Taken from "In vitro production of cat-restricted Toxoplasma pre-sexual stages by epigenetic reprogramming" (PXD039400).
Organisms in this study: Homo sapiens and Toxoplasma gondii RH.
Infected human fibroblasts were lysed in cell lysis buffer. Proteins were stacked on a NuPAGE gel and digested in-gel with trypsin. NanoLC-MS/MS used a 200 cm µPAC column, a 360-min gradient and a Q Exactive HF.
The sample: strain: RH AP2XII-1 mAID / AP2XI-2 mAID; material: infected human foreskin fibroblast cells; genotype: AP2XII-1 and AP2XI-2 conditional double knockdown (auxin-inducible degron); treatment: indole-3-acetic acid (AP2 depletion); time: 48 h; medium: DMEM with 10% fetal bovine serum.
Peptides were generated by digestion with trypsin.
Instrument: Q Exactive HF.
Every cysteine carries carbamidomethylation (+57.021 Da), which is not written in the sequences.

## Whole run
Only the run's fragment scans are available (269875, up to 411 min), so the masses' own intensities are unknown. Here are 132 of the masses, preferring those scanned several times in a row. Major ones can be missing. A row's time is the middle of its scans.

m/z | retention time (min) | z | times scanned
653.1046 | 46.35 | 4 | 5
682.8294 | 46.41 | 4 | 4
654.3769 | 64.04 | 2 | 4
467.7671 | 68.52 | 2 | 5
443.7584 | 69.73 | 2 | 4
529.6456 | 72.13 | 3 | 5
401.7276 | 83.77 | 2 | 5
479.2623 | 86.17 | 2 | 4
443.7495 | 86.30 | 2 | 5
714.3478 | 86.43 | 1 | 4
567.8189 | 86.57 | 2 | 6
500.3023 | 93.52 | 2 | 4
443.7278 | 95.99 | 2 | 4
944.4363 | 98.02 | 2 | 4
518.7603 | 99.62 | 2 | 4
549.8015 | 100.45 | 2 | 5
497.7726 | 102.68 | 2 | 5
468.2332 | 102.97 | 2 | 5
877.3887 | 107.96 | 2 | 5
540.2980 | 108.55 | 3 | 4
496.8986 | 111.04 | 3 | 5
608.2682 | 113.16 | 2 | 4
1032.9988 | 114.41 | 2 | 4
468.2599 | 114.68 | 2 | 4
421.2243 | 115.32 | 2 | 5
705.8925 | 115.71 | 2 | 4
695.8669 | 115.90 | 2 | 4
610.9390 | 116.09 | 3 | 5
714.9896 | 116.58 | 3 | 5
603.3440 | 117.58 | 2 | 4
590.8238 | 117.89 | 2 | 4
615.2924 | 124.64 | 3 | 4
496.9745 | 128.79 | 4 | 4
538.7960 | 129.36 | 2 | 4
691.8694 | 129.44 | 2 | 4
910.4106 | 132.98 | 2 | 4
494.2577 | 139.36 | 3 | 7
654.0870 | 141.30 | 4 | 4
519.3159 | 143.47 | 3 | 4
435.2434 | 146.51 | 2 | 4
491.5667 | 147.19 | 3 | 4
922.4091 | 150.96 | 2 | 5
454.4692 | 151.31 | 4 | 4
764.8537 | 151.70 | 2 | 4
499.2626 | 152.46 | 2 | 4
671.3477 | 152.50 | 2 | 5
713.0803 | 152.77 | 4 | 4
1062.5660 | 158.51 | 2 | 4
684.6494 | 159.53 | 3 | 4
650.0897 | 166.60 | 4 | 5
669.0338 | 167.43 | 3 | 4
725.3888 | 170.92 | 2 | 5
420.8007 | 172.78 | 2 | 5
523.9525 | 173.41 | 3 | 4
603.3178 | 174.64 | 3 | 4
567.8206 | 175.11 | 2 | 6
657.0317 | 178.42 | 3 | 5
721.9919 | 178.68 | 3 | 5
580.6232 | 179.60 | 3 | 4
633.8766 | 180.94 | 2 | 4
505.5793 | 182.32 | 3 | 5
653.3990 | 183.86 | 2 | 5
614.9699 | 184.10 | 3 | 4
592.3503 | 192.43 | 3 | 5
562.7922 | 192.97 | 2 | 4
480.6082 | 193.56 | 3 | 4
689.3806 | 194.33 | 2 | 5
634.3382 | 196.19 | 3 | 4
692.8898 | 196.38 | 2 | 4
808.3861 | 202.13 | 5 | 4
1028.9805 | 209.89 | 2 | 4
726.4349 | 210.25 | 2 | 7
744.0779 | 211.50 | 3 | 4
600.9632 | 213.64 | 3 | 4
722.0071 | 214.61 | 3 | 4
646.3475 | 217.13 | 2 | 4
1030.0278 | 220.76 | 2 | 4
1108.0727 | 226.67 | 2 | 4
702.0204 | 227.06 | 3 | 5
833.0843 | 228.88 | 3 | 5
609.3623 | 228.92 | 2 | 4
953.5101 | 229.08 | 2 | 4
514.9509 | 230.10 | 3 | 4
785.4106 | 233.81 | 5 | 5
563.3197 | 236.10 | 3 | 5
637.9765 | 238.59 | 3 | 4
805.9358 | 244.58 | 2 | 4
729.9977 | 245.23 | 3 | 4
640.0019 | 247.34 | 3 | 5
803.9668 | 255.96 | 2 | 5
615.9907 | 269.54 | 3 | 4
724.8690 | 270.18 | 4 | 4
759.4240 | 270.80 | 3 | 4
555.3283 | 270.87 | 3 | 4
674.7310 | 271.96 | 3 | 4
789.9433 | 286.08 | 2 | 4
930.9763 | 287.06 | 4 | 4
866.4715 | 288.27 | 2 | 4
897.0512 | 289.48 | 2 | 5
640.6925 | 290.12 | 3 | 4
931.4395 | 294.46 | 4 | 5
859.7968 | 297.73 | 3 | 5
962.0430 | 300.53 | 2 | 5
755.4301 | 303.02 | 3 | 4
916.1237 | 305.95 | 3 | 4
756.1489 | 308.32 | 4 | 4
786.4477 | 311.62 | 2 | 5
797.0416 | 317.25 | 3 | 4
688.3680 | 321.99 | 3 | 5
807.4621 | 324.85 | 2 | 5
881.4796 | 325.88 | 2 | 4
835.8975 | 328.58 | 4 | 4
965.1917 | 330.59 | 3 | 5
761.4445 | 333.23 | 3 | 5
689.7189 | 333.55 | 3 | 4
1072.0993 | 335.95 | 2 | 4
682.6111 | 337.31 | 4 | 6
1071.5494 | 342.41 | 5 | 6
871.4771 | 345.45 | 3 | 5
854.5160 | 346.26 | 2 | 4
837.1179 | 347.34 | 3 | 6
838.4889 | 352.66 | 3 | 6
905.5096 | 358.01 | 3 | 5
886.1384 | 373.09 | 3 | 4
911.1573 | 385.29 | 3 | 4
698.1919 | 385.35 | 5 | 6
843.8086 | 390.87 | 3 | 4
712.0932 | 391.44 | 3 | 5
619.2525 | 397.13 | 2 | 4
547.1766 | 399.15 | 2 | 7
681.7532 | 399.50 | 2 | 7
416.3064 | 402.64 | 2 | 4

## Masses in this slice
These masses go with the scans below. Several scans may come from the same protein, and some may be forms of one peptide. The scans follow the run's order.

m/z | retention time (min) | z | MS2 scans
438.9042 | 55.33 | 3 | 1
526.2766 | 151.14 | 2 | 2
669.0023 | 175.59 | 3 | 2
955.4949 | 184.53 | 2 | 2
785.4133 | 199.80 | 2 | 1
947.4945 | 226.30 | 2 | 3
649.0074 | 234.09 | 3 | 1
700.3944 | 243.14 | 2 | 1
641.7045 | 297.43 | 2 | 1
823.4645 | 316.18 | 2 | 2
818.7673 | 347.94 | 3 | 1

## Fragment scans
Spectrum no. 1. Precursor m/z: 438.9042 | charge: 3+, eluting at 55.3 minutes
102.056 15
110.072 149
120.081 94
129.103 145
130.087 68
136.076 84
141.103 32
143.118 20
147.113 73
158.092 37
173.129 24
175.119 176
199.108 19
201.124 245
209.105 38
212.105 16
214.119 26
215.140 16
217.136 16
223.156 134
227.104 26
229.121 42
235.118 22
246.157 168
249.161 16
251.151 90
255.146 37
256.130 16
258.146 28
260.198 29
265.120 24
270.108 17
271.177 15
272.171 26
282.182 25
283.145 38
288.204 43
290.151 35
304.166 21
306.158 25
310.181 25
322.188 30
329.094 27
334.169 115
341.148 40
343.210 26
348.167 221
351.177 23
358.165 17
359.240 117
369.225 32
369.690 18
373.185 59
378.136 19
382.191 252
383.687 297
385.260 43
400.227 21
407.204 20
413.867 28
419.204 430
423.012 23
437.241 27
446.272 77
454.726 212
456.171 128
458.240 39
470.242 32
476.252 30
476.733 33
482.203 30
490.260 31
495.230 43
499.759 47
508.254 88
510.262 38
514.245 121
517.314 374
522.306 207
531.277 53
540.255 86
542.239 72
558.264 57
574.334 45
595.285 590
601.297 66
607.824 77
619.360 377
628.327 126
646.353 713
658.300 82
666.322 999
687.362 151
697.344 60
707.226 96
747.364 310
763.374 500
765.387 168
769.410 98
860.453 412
Annotated peaks:
- y_1, 147.113
- y_2, 260.198
- b_2, 251.151
- b_5, 558.264
- b_6^2, 348.167
- b_7^2, 383.687
- b_8^2, 419.204
- b_9^2, 454.726
- y_1-18, 129.103
- y_1-17, 130.087
- b_5-18, 540.255
- a_2, 223.156
- imm H, 110.072
- imm F, 120.081
- imm Y, 136.076
Possible identities:
  HIYGSHAAAFLK (confidence 99%)
Protein: Dihydrolipoamide acetyltransferase component of pyruvate dehydrogenase complex (TGRH88_033400, A0A7J6K582, Toxoplasma gondii)
Likely interfering peptide: LPASFDAR (2+, m/z 438.73): y_1 175.119, y_2 246.157, b_3 282.182, y_4 508.254, y_5 595.285, y_6 666.322, y_7 763.374

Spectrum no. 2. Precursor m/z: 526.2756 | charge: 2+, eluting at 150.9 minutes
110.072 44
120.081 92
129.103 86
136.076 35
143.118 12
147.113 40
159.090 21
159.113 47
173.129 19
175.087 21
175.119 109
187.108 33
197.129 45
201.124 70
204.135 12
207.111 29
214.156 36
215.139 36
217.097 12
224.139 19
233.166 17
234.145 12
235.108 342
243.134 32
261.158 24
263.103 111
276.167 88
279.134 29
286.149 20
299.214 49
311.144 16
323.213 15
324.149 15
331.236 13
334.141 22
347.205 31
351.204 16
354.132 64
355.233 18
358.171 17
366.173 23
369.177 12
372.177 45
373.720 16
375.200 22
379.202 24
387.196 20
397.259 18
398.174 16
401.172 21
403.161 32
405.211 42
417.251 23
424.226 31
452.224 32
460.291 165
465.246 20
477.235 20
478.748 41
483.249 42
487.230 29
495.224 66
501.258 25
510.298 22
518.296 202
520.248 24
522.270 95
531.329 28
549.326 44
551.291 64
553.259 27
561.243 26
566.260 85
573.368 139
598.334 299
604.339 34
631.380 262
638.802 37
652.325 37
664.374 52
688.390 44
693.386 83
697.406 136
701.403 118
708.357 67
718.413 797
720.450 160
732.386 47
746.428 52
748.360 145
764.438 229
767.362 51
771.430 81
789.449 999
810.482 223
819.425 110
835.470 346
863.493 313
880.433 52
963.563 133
Annotated peaks:
- y_1, 175.119
- y_2, 276.167
- y_3, 405.211
- y_4, 518.296
- y_5, 631.380
- y_6, 718.413
- y_7, 789.449
- b_2, 263.103
- b_3, 334.141
- y_3-18, 387.196
- y_7-18, 771.430
- b_4-18, 403.161
- a_2, 235.108
- imm F, 120.081
Possible identities:
  DFASLLETR (confidence 99%)
Protein: Dihydrolipoamide acetyltransferase component of pyruvate dehydrogenase complex (TGRH88_033400, A0A7J6K582, Toxoplasma gondii)

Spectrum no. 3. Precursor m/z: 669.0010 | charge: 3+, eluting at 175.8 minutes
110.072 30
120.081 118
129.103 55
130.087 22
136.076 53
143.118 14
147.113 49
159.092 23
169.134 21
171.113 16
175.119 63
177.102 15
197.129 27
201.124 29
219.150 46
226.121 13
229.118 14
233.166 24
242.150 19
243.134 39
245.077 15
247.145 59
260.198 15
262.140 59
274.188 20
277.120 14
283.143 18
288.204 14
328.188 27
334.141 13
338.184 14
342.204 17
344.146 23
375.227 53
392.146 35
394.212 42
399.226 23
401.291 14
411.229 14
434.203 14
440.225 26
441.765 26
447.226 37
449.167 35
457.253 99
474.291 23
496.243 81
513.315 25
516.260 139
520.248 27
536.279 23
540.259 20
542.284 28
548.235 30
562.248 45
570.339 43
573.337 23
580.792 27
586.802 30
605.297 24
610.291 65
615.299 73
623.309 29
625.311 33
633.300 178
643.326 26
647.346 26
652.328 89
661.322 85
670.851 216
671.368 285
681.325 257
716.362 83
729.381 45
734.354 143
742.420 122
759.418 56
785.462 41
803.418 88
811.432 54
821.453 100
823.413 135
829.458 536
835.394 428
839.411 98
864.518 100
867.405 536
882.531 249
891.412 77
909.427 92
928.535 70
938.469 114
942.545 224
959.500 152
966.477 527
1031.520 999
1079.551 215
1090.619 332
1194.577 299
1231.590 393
Annotated peaks:
- y_1, 147.113
- y_2, 262.140
- y_4, 496.243
- y_5, 633.300
- y_6, 734.354
- y_7, 835.394
- y_9, 1031.520
- y_9^2, 516.260
- y_10^2, 580.792
- y_11, 1231.590
- b_2, 171.113
- b_4, 447.226
- b_5, 562.248
- b_6, 661.322
- y_1-18, 129.103
- y_1-17, 130.087
- y_5-18, 615.299
- y_16-17^2, 909.427
- a_2, 143.118
- int(DVI), 328.188
- int(GFE), 334.141
- int(EDV), 344.146
- int(FED), 392.146
- int(DVIA), 399.226
- int(GFED), 449.167
- imm H, 110.072
- imm F, 120.081
Possible identities:
  LGFEDVIAEPVTTHSFDK (confidence 99%)
Protein: Caveolin-2 (CAV2, P51636, Homo sapiens)

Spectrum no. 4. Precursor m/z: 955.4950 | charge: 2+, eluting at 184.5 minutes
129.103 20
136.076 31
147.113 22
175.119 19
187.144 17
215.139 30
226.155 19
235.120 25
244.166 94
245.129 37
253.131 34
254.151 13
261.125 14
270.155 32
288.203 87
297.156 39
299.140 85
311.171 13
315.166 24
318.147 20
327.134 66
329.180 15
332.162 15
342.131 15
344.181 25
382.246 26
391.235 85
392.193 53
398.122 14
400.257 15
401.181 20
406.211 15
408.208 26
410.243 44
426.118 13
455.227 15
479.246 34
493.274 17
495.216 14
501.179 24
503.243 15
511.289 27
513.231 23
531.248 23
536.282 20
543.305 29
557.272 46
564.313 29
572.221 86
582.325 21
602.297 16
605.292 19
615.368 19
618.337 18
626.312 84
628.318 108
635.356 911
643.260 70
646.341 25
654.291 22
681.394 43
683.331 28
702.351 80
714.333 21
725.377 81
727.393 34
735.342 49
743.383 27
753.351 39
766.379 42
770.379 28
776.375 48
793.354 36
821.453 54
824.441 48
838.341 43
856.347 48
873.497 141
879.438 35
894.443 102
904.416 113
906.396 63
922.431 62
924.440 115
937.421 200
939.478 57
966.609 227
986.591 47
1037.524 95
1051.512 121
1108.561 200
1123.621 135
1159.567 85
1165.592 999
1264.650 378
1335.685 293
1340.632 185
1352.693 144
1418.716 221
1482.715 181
Annotated peaks:
- y_1, 147.113
- y_2, 244.166
- y_3, 391.235
- y_5, 635.356
- y_7, 821.453
- y_10, 1108.561
- y_11, 1165.592
- y_12, 1264.650
- y_13, 1335.685
- y_14, 1482.715
- b_4, 315.166
- y_2-18, 226.155
- y_5-17, 618.337
- b_4-18, 297.156
- b_5-18, 410.243
- b_6-64, 511.289
- b_6-18, 557.272
- b_7-64, 582.325
- b_7-18, 628.318
- b_8-64, 681.394
- b_8-18, 727.393
- a_2, 129.103
- int(TI-28), 187.144
- int(TI), 215.139
- int(PF), 245.129
- int(IM(ox)), 261.125
- int(M(ox)AV), 318.147
- int(IM(ox)A), 332.162
Possible identities:
  GVGTIM(ox)AVGGTESVPFFPK (confidence 99%)
Protein: Dihydrolipoamide acetyltransferase component of pyruvate dehydrogenase complex (TGRH88_033400, A0A7J6K582, Toxoplasma gondii)

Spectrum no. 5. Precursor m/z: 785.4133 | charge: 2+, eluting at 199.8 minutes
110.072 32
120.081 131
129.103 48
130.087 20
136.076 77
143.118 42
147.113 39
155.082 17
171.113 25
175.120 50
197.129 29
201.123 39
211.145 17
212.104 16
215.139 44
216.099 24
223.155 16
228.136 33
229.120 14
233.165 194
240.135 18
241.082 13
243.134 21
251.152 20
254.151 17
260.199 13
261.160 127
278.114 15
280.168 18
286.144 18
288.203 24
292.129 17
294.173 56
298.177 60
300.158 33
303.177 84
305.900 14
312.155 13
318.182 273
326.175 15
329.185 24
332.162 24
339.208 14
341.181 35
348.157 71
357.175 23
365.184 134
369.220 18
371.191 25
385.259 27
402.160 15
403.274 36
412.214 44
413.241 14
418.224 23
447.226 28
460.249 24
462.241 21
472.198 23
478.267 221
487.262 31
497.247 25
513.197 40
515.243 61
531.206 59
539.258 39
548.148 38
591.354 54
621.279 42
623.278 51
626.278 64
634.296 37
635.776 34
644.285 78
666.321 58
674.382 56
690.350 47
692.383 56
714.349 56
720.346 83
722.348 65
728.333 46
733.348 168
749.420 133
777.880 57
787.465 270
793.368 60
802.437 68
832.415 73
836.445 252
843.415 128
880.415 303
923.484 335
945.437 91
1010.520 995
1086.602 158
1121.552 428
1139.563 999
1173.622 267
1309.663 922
Annotated peaks:
- y_1, 147.113
- y_2, 365.184
- y_3, 478.267
- y_4, 591.354
- y_6, 749.420
- y_7, 836.445
- y_8, 923.484
- y_8^2, 462.241
- y_9, 1010.520
- y_10, 1139.563
- y_12, 1309.663
- b_2, 261.160
- b_3, 318.182
- y_1-18, 129.103
- y_1-17, 130.087
- y_2-17, 348.157
- y_5-18, 674.382
- y_9-17^2, 497.247
- y_10-18, 1121.552
- a_2, 233.165
- int(GI-28), 143.118
- int(GI), 171.113
- int(TI-18), 197.129
- int(TI), 215.139
- int(IE), 243.134
- int(GIE), 300.158
- int(LW(diox)), 332.162
- int(FGIE), 447.226
- imm F, 120.081
Possible identities:
  LFGIESSSGTILW(diox)K (confidence 90%)
Protein: ER membrane protein complex subunit 1 (EMC1, Q8N766, Homo sapiens)

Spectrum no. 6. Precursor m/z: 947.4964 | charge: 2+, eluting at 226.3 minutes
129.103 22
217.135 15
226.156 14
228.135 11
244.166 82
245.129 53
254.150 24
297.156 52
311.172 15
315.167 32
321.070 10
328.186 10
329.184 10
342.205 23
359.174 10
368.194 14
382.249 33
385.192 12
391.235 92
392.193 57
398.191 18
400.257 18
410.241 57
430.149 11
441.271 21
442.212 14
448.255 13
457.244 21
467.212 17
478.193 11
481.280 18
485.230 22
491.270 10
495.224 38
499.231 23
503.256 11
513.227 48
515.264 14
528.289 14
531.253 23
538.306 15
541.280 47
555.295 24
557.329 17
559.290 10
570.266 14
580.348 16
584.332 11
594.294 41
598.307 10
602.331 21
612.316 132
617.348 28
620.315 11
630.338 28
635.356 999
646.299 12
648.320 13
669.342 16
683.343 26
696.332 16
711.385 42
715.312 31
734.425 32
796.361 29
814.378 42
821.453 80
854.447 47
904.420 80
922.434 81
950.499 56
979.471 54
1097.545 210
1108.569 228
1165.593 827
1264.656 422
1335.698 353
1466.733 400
Against scan 4, this peptide measures about 16.00 Da lighter. Shared peaks include scan 4's y_2, y_3, y_5, y_7, y_10, y_11, y_12 and y_13. Moved by the same mass: that scan's y_14 to 1466.733.
Annotated peaks:
- y_2, 244.166
- y_3, 391.235
- y_4, 538.306
- y_5, 635.356
- y_6, 734.425
- y_7, 821.453
- y_8, 950.499
- y_10, 1108.569
- y_11, 1165.593
- y_12, 1264.656
- y_13, 1335.698
- y_14, 1466.733
- b_4, 315.167
- b_6, 559.290
- y_2-18, 226.156
- b_4-18, 297.156
- b_5-18, 410.241
- b_6-18, 541.280
- b_7-18, 612.316
- b_8-18, 711.385
- a_2, 129.103
- int(PF-28), 217.135
- int(AVG), 228.135
- int(PF), 245.129
- int(MAVG), 359.174
- int(VPFF), 491.270
Possible identities:
  GVGTIMAVGGTESVPFFPK (confidence 99%)
Protein: Dihydrolipoamide acetyltransferase component of pyruvate dehydrogenase complex (TGRH88_033400, A0A7J6K582, Toxoplasma gondii)

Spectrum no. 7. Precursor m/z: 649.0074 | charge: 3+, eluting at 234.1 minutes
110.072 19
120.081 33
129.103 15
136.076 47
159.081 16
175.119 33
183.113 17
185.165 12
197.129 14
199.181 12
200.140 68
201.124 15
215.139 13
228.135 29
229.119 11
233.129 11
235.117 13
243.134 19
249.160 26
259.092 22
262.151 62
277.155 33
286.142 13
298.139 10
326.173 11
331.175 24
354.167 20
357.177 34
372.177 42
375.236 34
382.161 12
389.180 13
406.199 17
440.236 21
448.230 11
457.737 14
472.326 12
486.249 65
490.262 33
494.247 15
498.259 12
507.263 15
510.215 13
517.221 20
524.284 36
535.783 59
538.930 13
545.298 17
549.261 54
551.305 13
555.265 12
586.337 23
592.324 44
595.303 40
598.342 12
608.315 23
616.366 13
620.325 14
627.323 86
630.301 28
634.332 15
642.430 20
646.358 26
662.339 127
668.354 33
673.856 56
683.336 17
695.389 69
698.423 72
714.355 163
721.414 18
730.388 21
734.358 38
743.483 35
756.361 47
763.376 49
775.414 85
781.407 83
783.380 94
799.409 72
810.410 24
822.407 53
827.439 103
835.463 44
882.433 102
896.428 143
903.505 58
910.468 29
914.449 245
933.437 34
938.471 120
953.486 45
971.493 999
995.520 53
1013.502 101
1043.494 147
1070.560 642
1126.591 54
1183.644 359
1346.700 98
Annotated peaks:
- y_1, 175.119
- y_2, 262.151
- y_3, 375.236
- y_4, 490.262
- y_5, 627.323
- y_6, 714.355
- y_7, 827.439
- y_8^2, 457.737
- y_9, 971.493
- y_9^2, 486.249
- y_10, 1070.560
- y_10^2, 535.783
- y_11, 1183.644
- y_11^2, 592.324
- y_12, 1346.700
- y_12^2, 673.856
- b_2, 228.135
- b_3, 357.177
- y_7-17, 810.410
- y_9-18, 953.486
- a_2, 200.140
- int(SL-18), 183.113
- int(SL), 201.124
- int(LE-28), 215.139
- int(DI), 229.119
- int(LE), 243.134
- int(LY-28), 249.160
- int(EE), 259.092
- int(LY), 277.155
- int(LEE-18), 354.167
- int(LEE), 372.177
- int(ELY), 406.199
- imm H, 110.072
- imm Y, 136.076
Possible identities:
  NLEELYLVGSLSHDISR (confidence 99%)
Protein: Volume-regulated anion channel subunit LRRC8C (LRRC8C, Q8TDW0, Homo sapiens)
Likely interfering peptide: GEVLDYHTFVAADKFDSVFICR (4+, m/z 648.07): b_3 286.142, y_4 595.303, y_6 781.407, y_7 896.428, y_8 1043.494

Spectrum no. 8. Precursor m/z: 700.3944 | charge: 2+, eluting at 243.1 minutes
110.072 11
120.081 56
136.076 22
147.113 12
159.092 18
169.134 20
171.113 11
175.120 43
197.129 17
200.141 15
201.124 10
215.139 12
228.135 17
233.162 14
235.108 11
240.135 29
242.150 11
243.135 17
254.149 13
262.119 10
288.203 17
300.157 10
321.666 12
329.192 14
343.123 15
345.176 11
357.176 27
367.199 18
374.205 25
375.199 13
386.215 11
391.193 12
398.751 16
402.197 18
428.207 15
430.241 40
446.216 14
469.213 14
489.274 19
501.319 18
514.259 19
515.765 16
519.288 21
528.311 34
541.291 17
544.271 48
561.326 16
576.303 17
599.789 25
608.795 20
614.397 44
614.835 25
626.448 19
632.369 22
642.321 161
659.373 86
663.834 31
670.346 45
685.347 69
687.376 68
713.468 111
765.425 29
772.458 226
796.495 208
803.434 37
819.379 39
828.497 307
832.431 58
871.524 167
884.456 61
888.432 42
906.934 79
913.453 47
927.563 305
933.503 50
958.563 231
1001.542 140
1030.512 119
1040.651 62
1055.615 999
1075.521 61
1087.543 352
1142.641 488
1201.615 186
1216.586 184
Annotated peaks:
- y_1, 175.120
- y_2, 288.203
- y_5, 659.373
- y_6, 772.458
- y_7, 871.524
- y_8, 958.563
- y_9, 1055.615
- y_9^2, 528.311
- y_10, 1142.641
- b_4, 345.176
- b_3-18, 240.135
Possible identities:
  ASVSPSVLEELLR (confidence 99%)
Protein: AP2 domain transcription factor AP2IX-7 (BN1205_084040, V4ZFD5, Toxoplasma gondii)

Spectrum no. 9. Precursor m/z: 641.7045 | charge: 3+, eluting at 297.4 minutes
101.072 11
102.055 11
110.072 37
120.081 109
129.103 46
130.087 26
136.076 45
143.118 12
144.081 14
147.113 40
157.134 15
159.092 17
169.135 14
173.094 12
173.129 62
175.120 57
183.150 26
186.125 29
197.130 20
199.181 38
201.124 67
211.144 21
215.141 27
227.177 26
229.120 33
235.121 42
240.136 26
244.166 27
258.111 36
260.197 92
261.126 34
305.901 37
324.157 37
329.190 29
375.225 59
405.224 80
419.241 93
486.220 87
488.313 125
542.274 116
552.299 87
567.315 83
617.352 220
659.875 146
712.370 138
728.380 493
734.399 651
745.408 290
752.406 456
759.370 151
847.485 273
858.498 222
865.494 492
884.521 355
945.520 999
Annotated peaks:
- y_1, 147.113
- y_2, 260.197
- y_3, 375.225
- y_4, 488.313
- y_5, 617.352
- y_6, 745.408
- y_7, 858.498
- y_8, 945.520
- b_2, 211.144
- b_4, 419.241
- b_7, 752.406
- b_8, 865.494
- y_1-18, 129.103
- y_1-17, 130.087
- y_6-17, 728.380
- b_7-18, 734.399
- b_8-18, 847.485
- a_2, 183.150
- int(SL-28), 173.129
- int(LL-28), 199.181
- int(SL), 201.124
- int(LL), 227.177
- int(LD), 229.120
- int(PH), 235.121
- int(QE), 258.111
- int(PHAV), 405.224
- int(QELD), 486.220
- imm Q, 101.072
- imm E, 102.055
- imm H, 110.072
- imm F, 120.081
Possible identities:
  IPHAVFSLLSLQELDLK (confidence 99%)
Protein: Volume-regulated anion channel subunit LRRC8C (LRRC8C, Q8TDW0, Homo sapiens)

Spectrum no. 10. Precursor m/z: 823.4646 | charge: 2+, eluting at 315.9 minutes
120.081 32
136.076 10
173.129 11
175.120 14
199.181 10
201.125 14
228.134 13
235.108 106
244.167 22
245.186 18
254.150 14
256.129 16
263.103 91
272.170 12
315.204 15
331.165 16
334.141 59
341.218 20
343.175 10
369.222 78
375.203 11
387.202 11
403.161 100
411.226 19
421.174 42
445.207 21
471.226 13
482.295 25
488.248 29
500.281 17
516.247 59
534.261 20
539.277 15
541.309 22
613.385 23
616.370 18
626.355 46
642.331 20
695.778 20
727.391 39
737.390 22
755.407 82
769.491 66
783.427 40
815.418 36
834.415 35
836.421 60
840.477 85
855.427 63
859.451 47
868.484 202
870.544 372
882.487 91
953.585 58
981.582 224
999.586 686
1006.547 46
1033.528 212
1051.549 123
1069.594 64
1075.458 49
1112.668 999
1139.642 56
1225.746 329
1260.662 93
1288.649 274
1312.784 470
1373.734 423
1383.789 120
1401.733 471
Compared with scan 2, this peptide measures about 594.38 Da heavier. Shared peaks include that scan's b_2 and b_3. Moved by the same mass: scan 2's y_1 to 769.491 (y_7 here), y_2 to 870.544 (y_8 here), y_3 to 999.586 (y_9 here), y_4 to 1112.668 (y_10 here), y_5 to 1225.746 (y_11 here).
Annotated peaks:
- y_2, 245.186
- y_6, 613.385
- y_7, 769.491
- y_8, 870.544
- y_9, 999.586
- y_10, 1112.668
- y_11, 1225.746
- y_12, 1312.784
- b_2, 263.103
- b_3, 334.141
- b_4, 421.174
- b_5, 534.261
- b_9, 1033.528
- b_12, 1288.649
- b_13, 1401.733
- y_9-18, 981.582
- b_4-18, 403.161
- b_5-18, 516.247
- a_2, 235.108
- a_12, 1260.662
- int(SL-28), 173.129
- int(SL), 201.125
- int(PSA), 256.129
- int(ETR), 387.202
- int(PSALL), 482.295
- int(LETR), 500.281
- imm F, 120.081
Possible identities:
  DFASLLETRPSALLI (confidence 99%)
Protein: Dihydrolipoamide acetyltransferase component of pyruvate dehydrogenase complex (TGRH88_033400, A0A7J6K582, Toxoplasma gondii)

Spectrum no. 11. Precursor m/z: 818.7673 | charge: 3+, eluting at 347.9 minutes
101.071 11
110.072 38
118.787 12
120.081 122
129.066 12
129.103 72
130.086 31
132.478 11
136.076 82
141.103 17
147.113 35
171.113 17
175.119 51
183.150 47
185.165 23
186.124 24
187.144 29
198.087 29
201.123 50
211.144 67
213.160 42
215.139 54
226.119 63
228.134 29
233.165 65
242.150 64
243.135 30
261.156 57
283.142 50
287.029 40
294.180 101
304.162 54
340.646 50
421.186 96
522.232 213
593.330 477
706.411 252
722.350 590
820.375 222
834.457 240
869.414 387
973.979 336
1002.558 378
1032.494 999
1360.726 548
Annotated peaks:
- y_1, 147.113
- y_3, 421.186
- y_4, 522.232
- y_6, 722.350
- y_7, 869.414
- y_8, 1032.494
- b_2, 261.156
- y_1-18, 129.103
- y_1-17, 130.086
- a_2, 233.165
- int(IG), 171.113
- int(IP-28), 183.150
- int(VL-28), 185.165
- int(IT-28), 187.144
- int(SL), 201.123
- int(IP), 211.144
- int(VL), 213.160
- int(IT), 215.139
- int(LQ), 242.150
- int(EI), 243.135
- int(PPEIGV), 593.330
- imm Q, 101.071
- imm F, 120.081
- imm Y, 136.076
Possible identities:
  FIPPEIGVLQSLQYFSITCNK (confidence 90%)
Protein: Volume-regulated anion channel subunit LRRC8C (LRRC8C, Q8TDW0, Homo sapiens)

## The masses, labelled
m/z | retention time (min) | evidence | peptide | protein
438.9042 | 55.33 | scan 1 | HIYGSHAAAFLK | Dihydrolipoamide acetyltransferase component of pyruvate dehydrogenase complex (A0A7J6K582)
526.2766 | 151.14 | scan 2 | DFASLLETR | Dihydrolipoamide acetyltransferase component of pyruvate dehydrogenase complex (A0A7J6K582)
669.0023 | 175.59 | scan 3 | LGFEDVIAEPVTTHSFDK | CAV2
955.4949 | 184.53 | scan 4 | GVGTIM(ox)AVGGTESVPFFPK | Dihydrolipoamide acetyltransferase component of pyruvate dehydrogenase complex (A0A7J6K582)
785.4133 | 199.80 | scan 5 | LFGIESSSGTILW(diox)K | EMC1
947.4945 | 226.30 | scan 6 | GVGTIMAVGGTESVPFFPK | Dihydrolipoamide acetyltransferase component of pyruvate dehydrogenase complex (A0A7J6K582)
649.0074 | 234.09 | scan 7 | NLEELYLVGSLSHDISR | LRRC8C
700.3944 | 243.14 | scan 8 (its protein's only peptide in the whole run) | ASVSPSVLEELLR | AP2 domain transcription factor AP2IX-7 (V4ZFD5) (rests on one peptide)
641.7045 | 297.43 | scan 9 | IPHAVFSLLSLQELDLK | LRRC8C
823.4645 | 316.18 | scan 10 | DFASLLETRPSALLI | Dihydrolipoamide acetyltransferase component of pyruvate dehydrogenase complex (A0A7J6K582)
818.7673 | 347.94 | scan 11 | FIPPEIGVLQSLQYFSITCNK | LRRC8C

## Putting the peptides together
- Scans 1, 2, 4, 6 and 10: 4 peptides of Dihydrolipoamide acetyltransferase component of pyruvate dehydrogenase complex (TGRH88_033400, A0A7J6K582, Toxoplasma gondii). These scans cover residues 858-876 and 903-929 of its 929 residues.
- Scans 7, 9 and 11: 3 peptides of Volume-regulated anion channel subunit LRRC8C (LRRC8C, Q8TDW0, Homo sapiens). These scans cover residues 515-531, 604-620 and 697-717 of its 803 residues.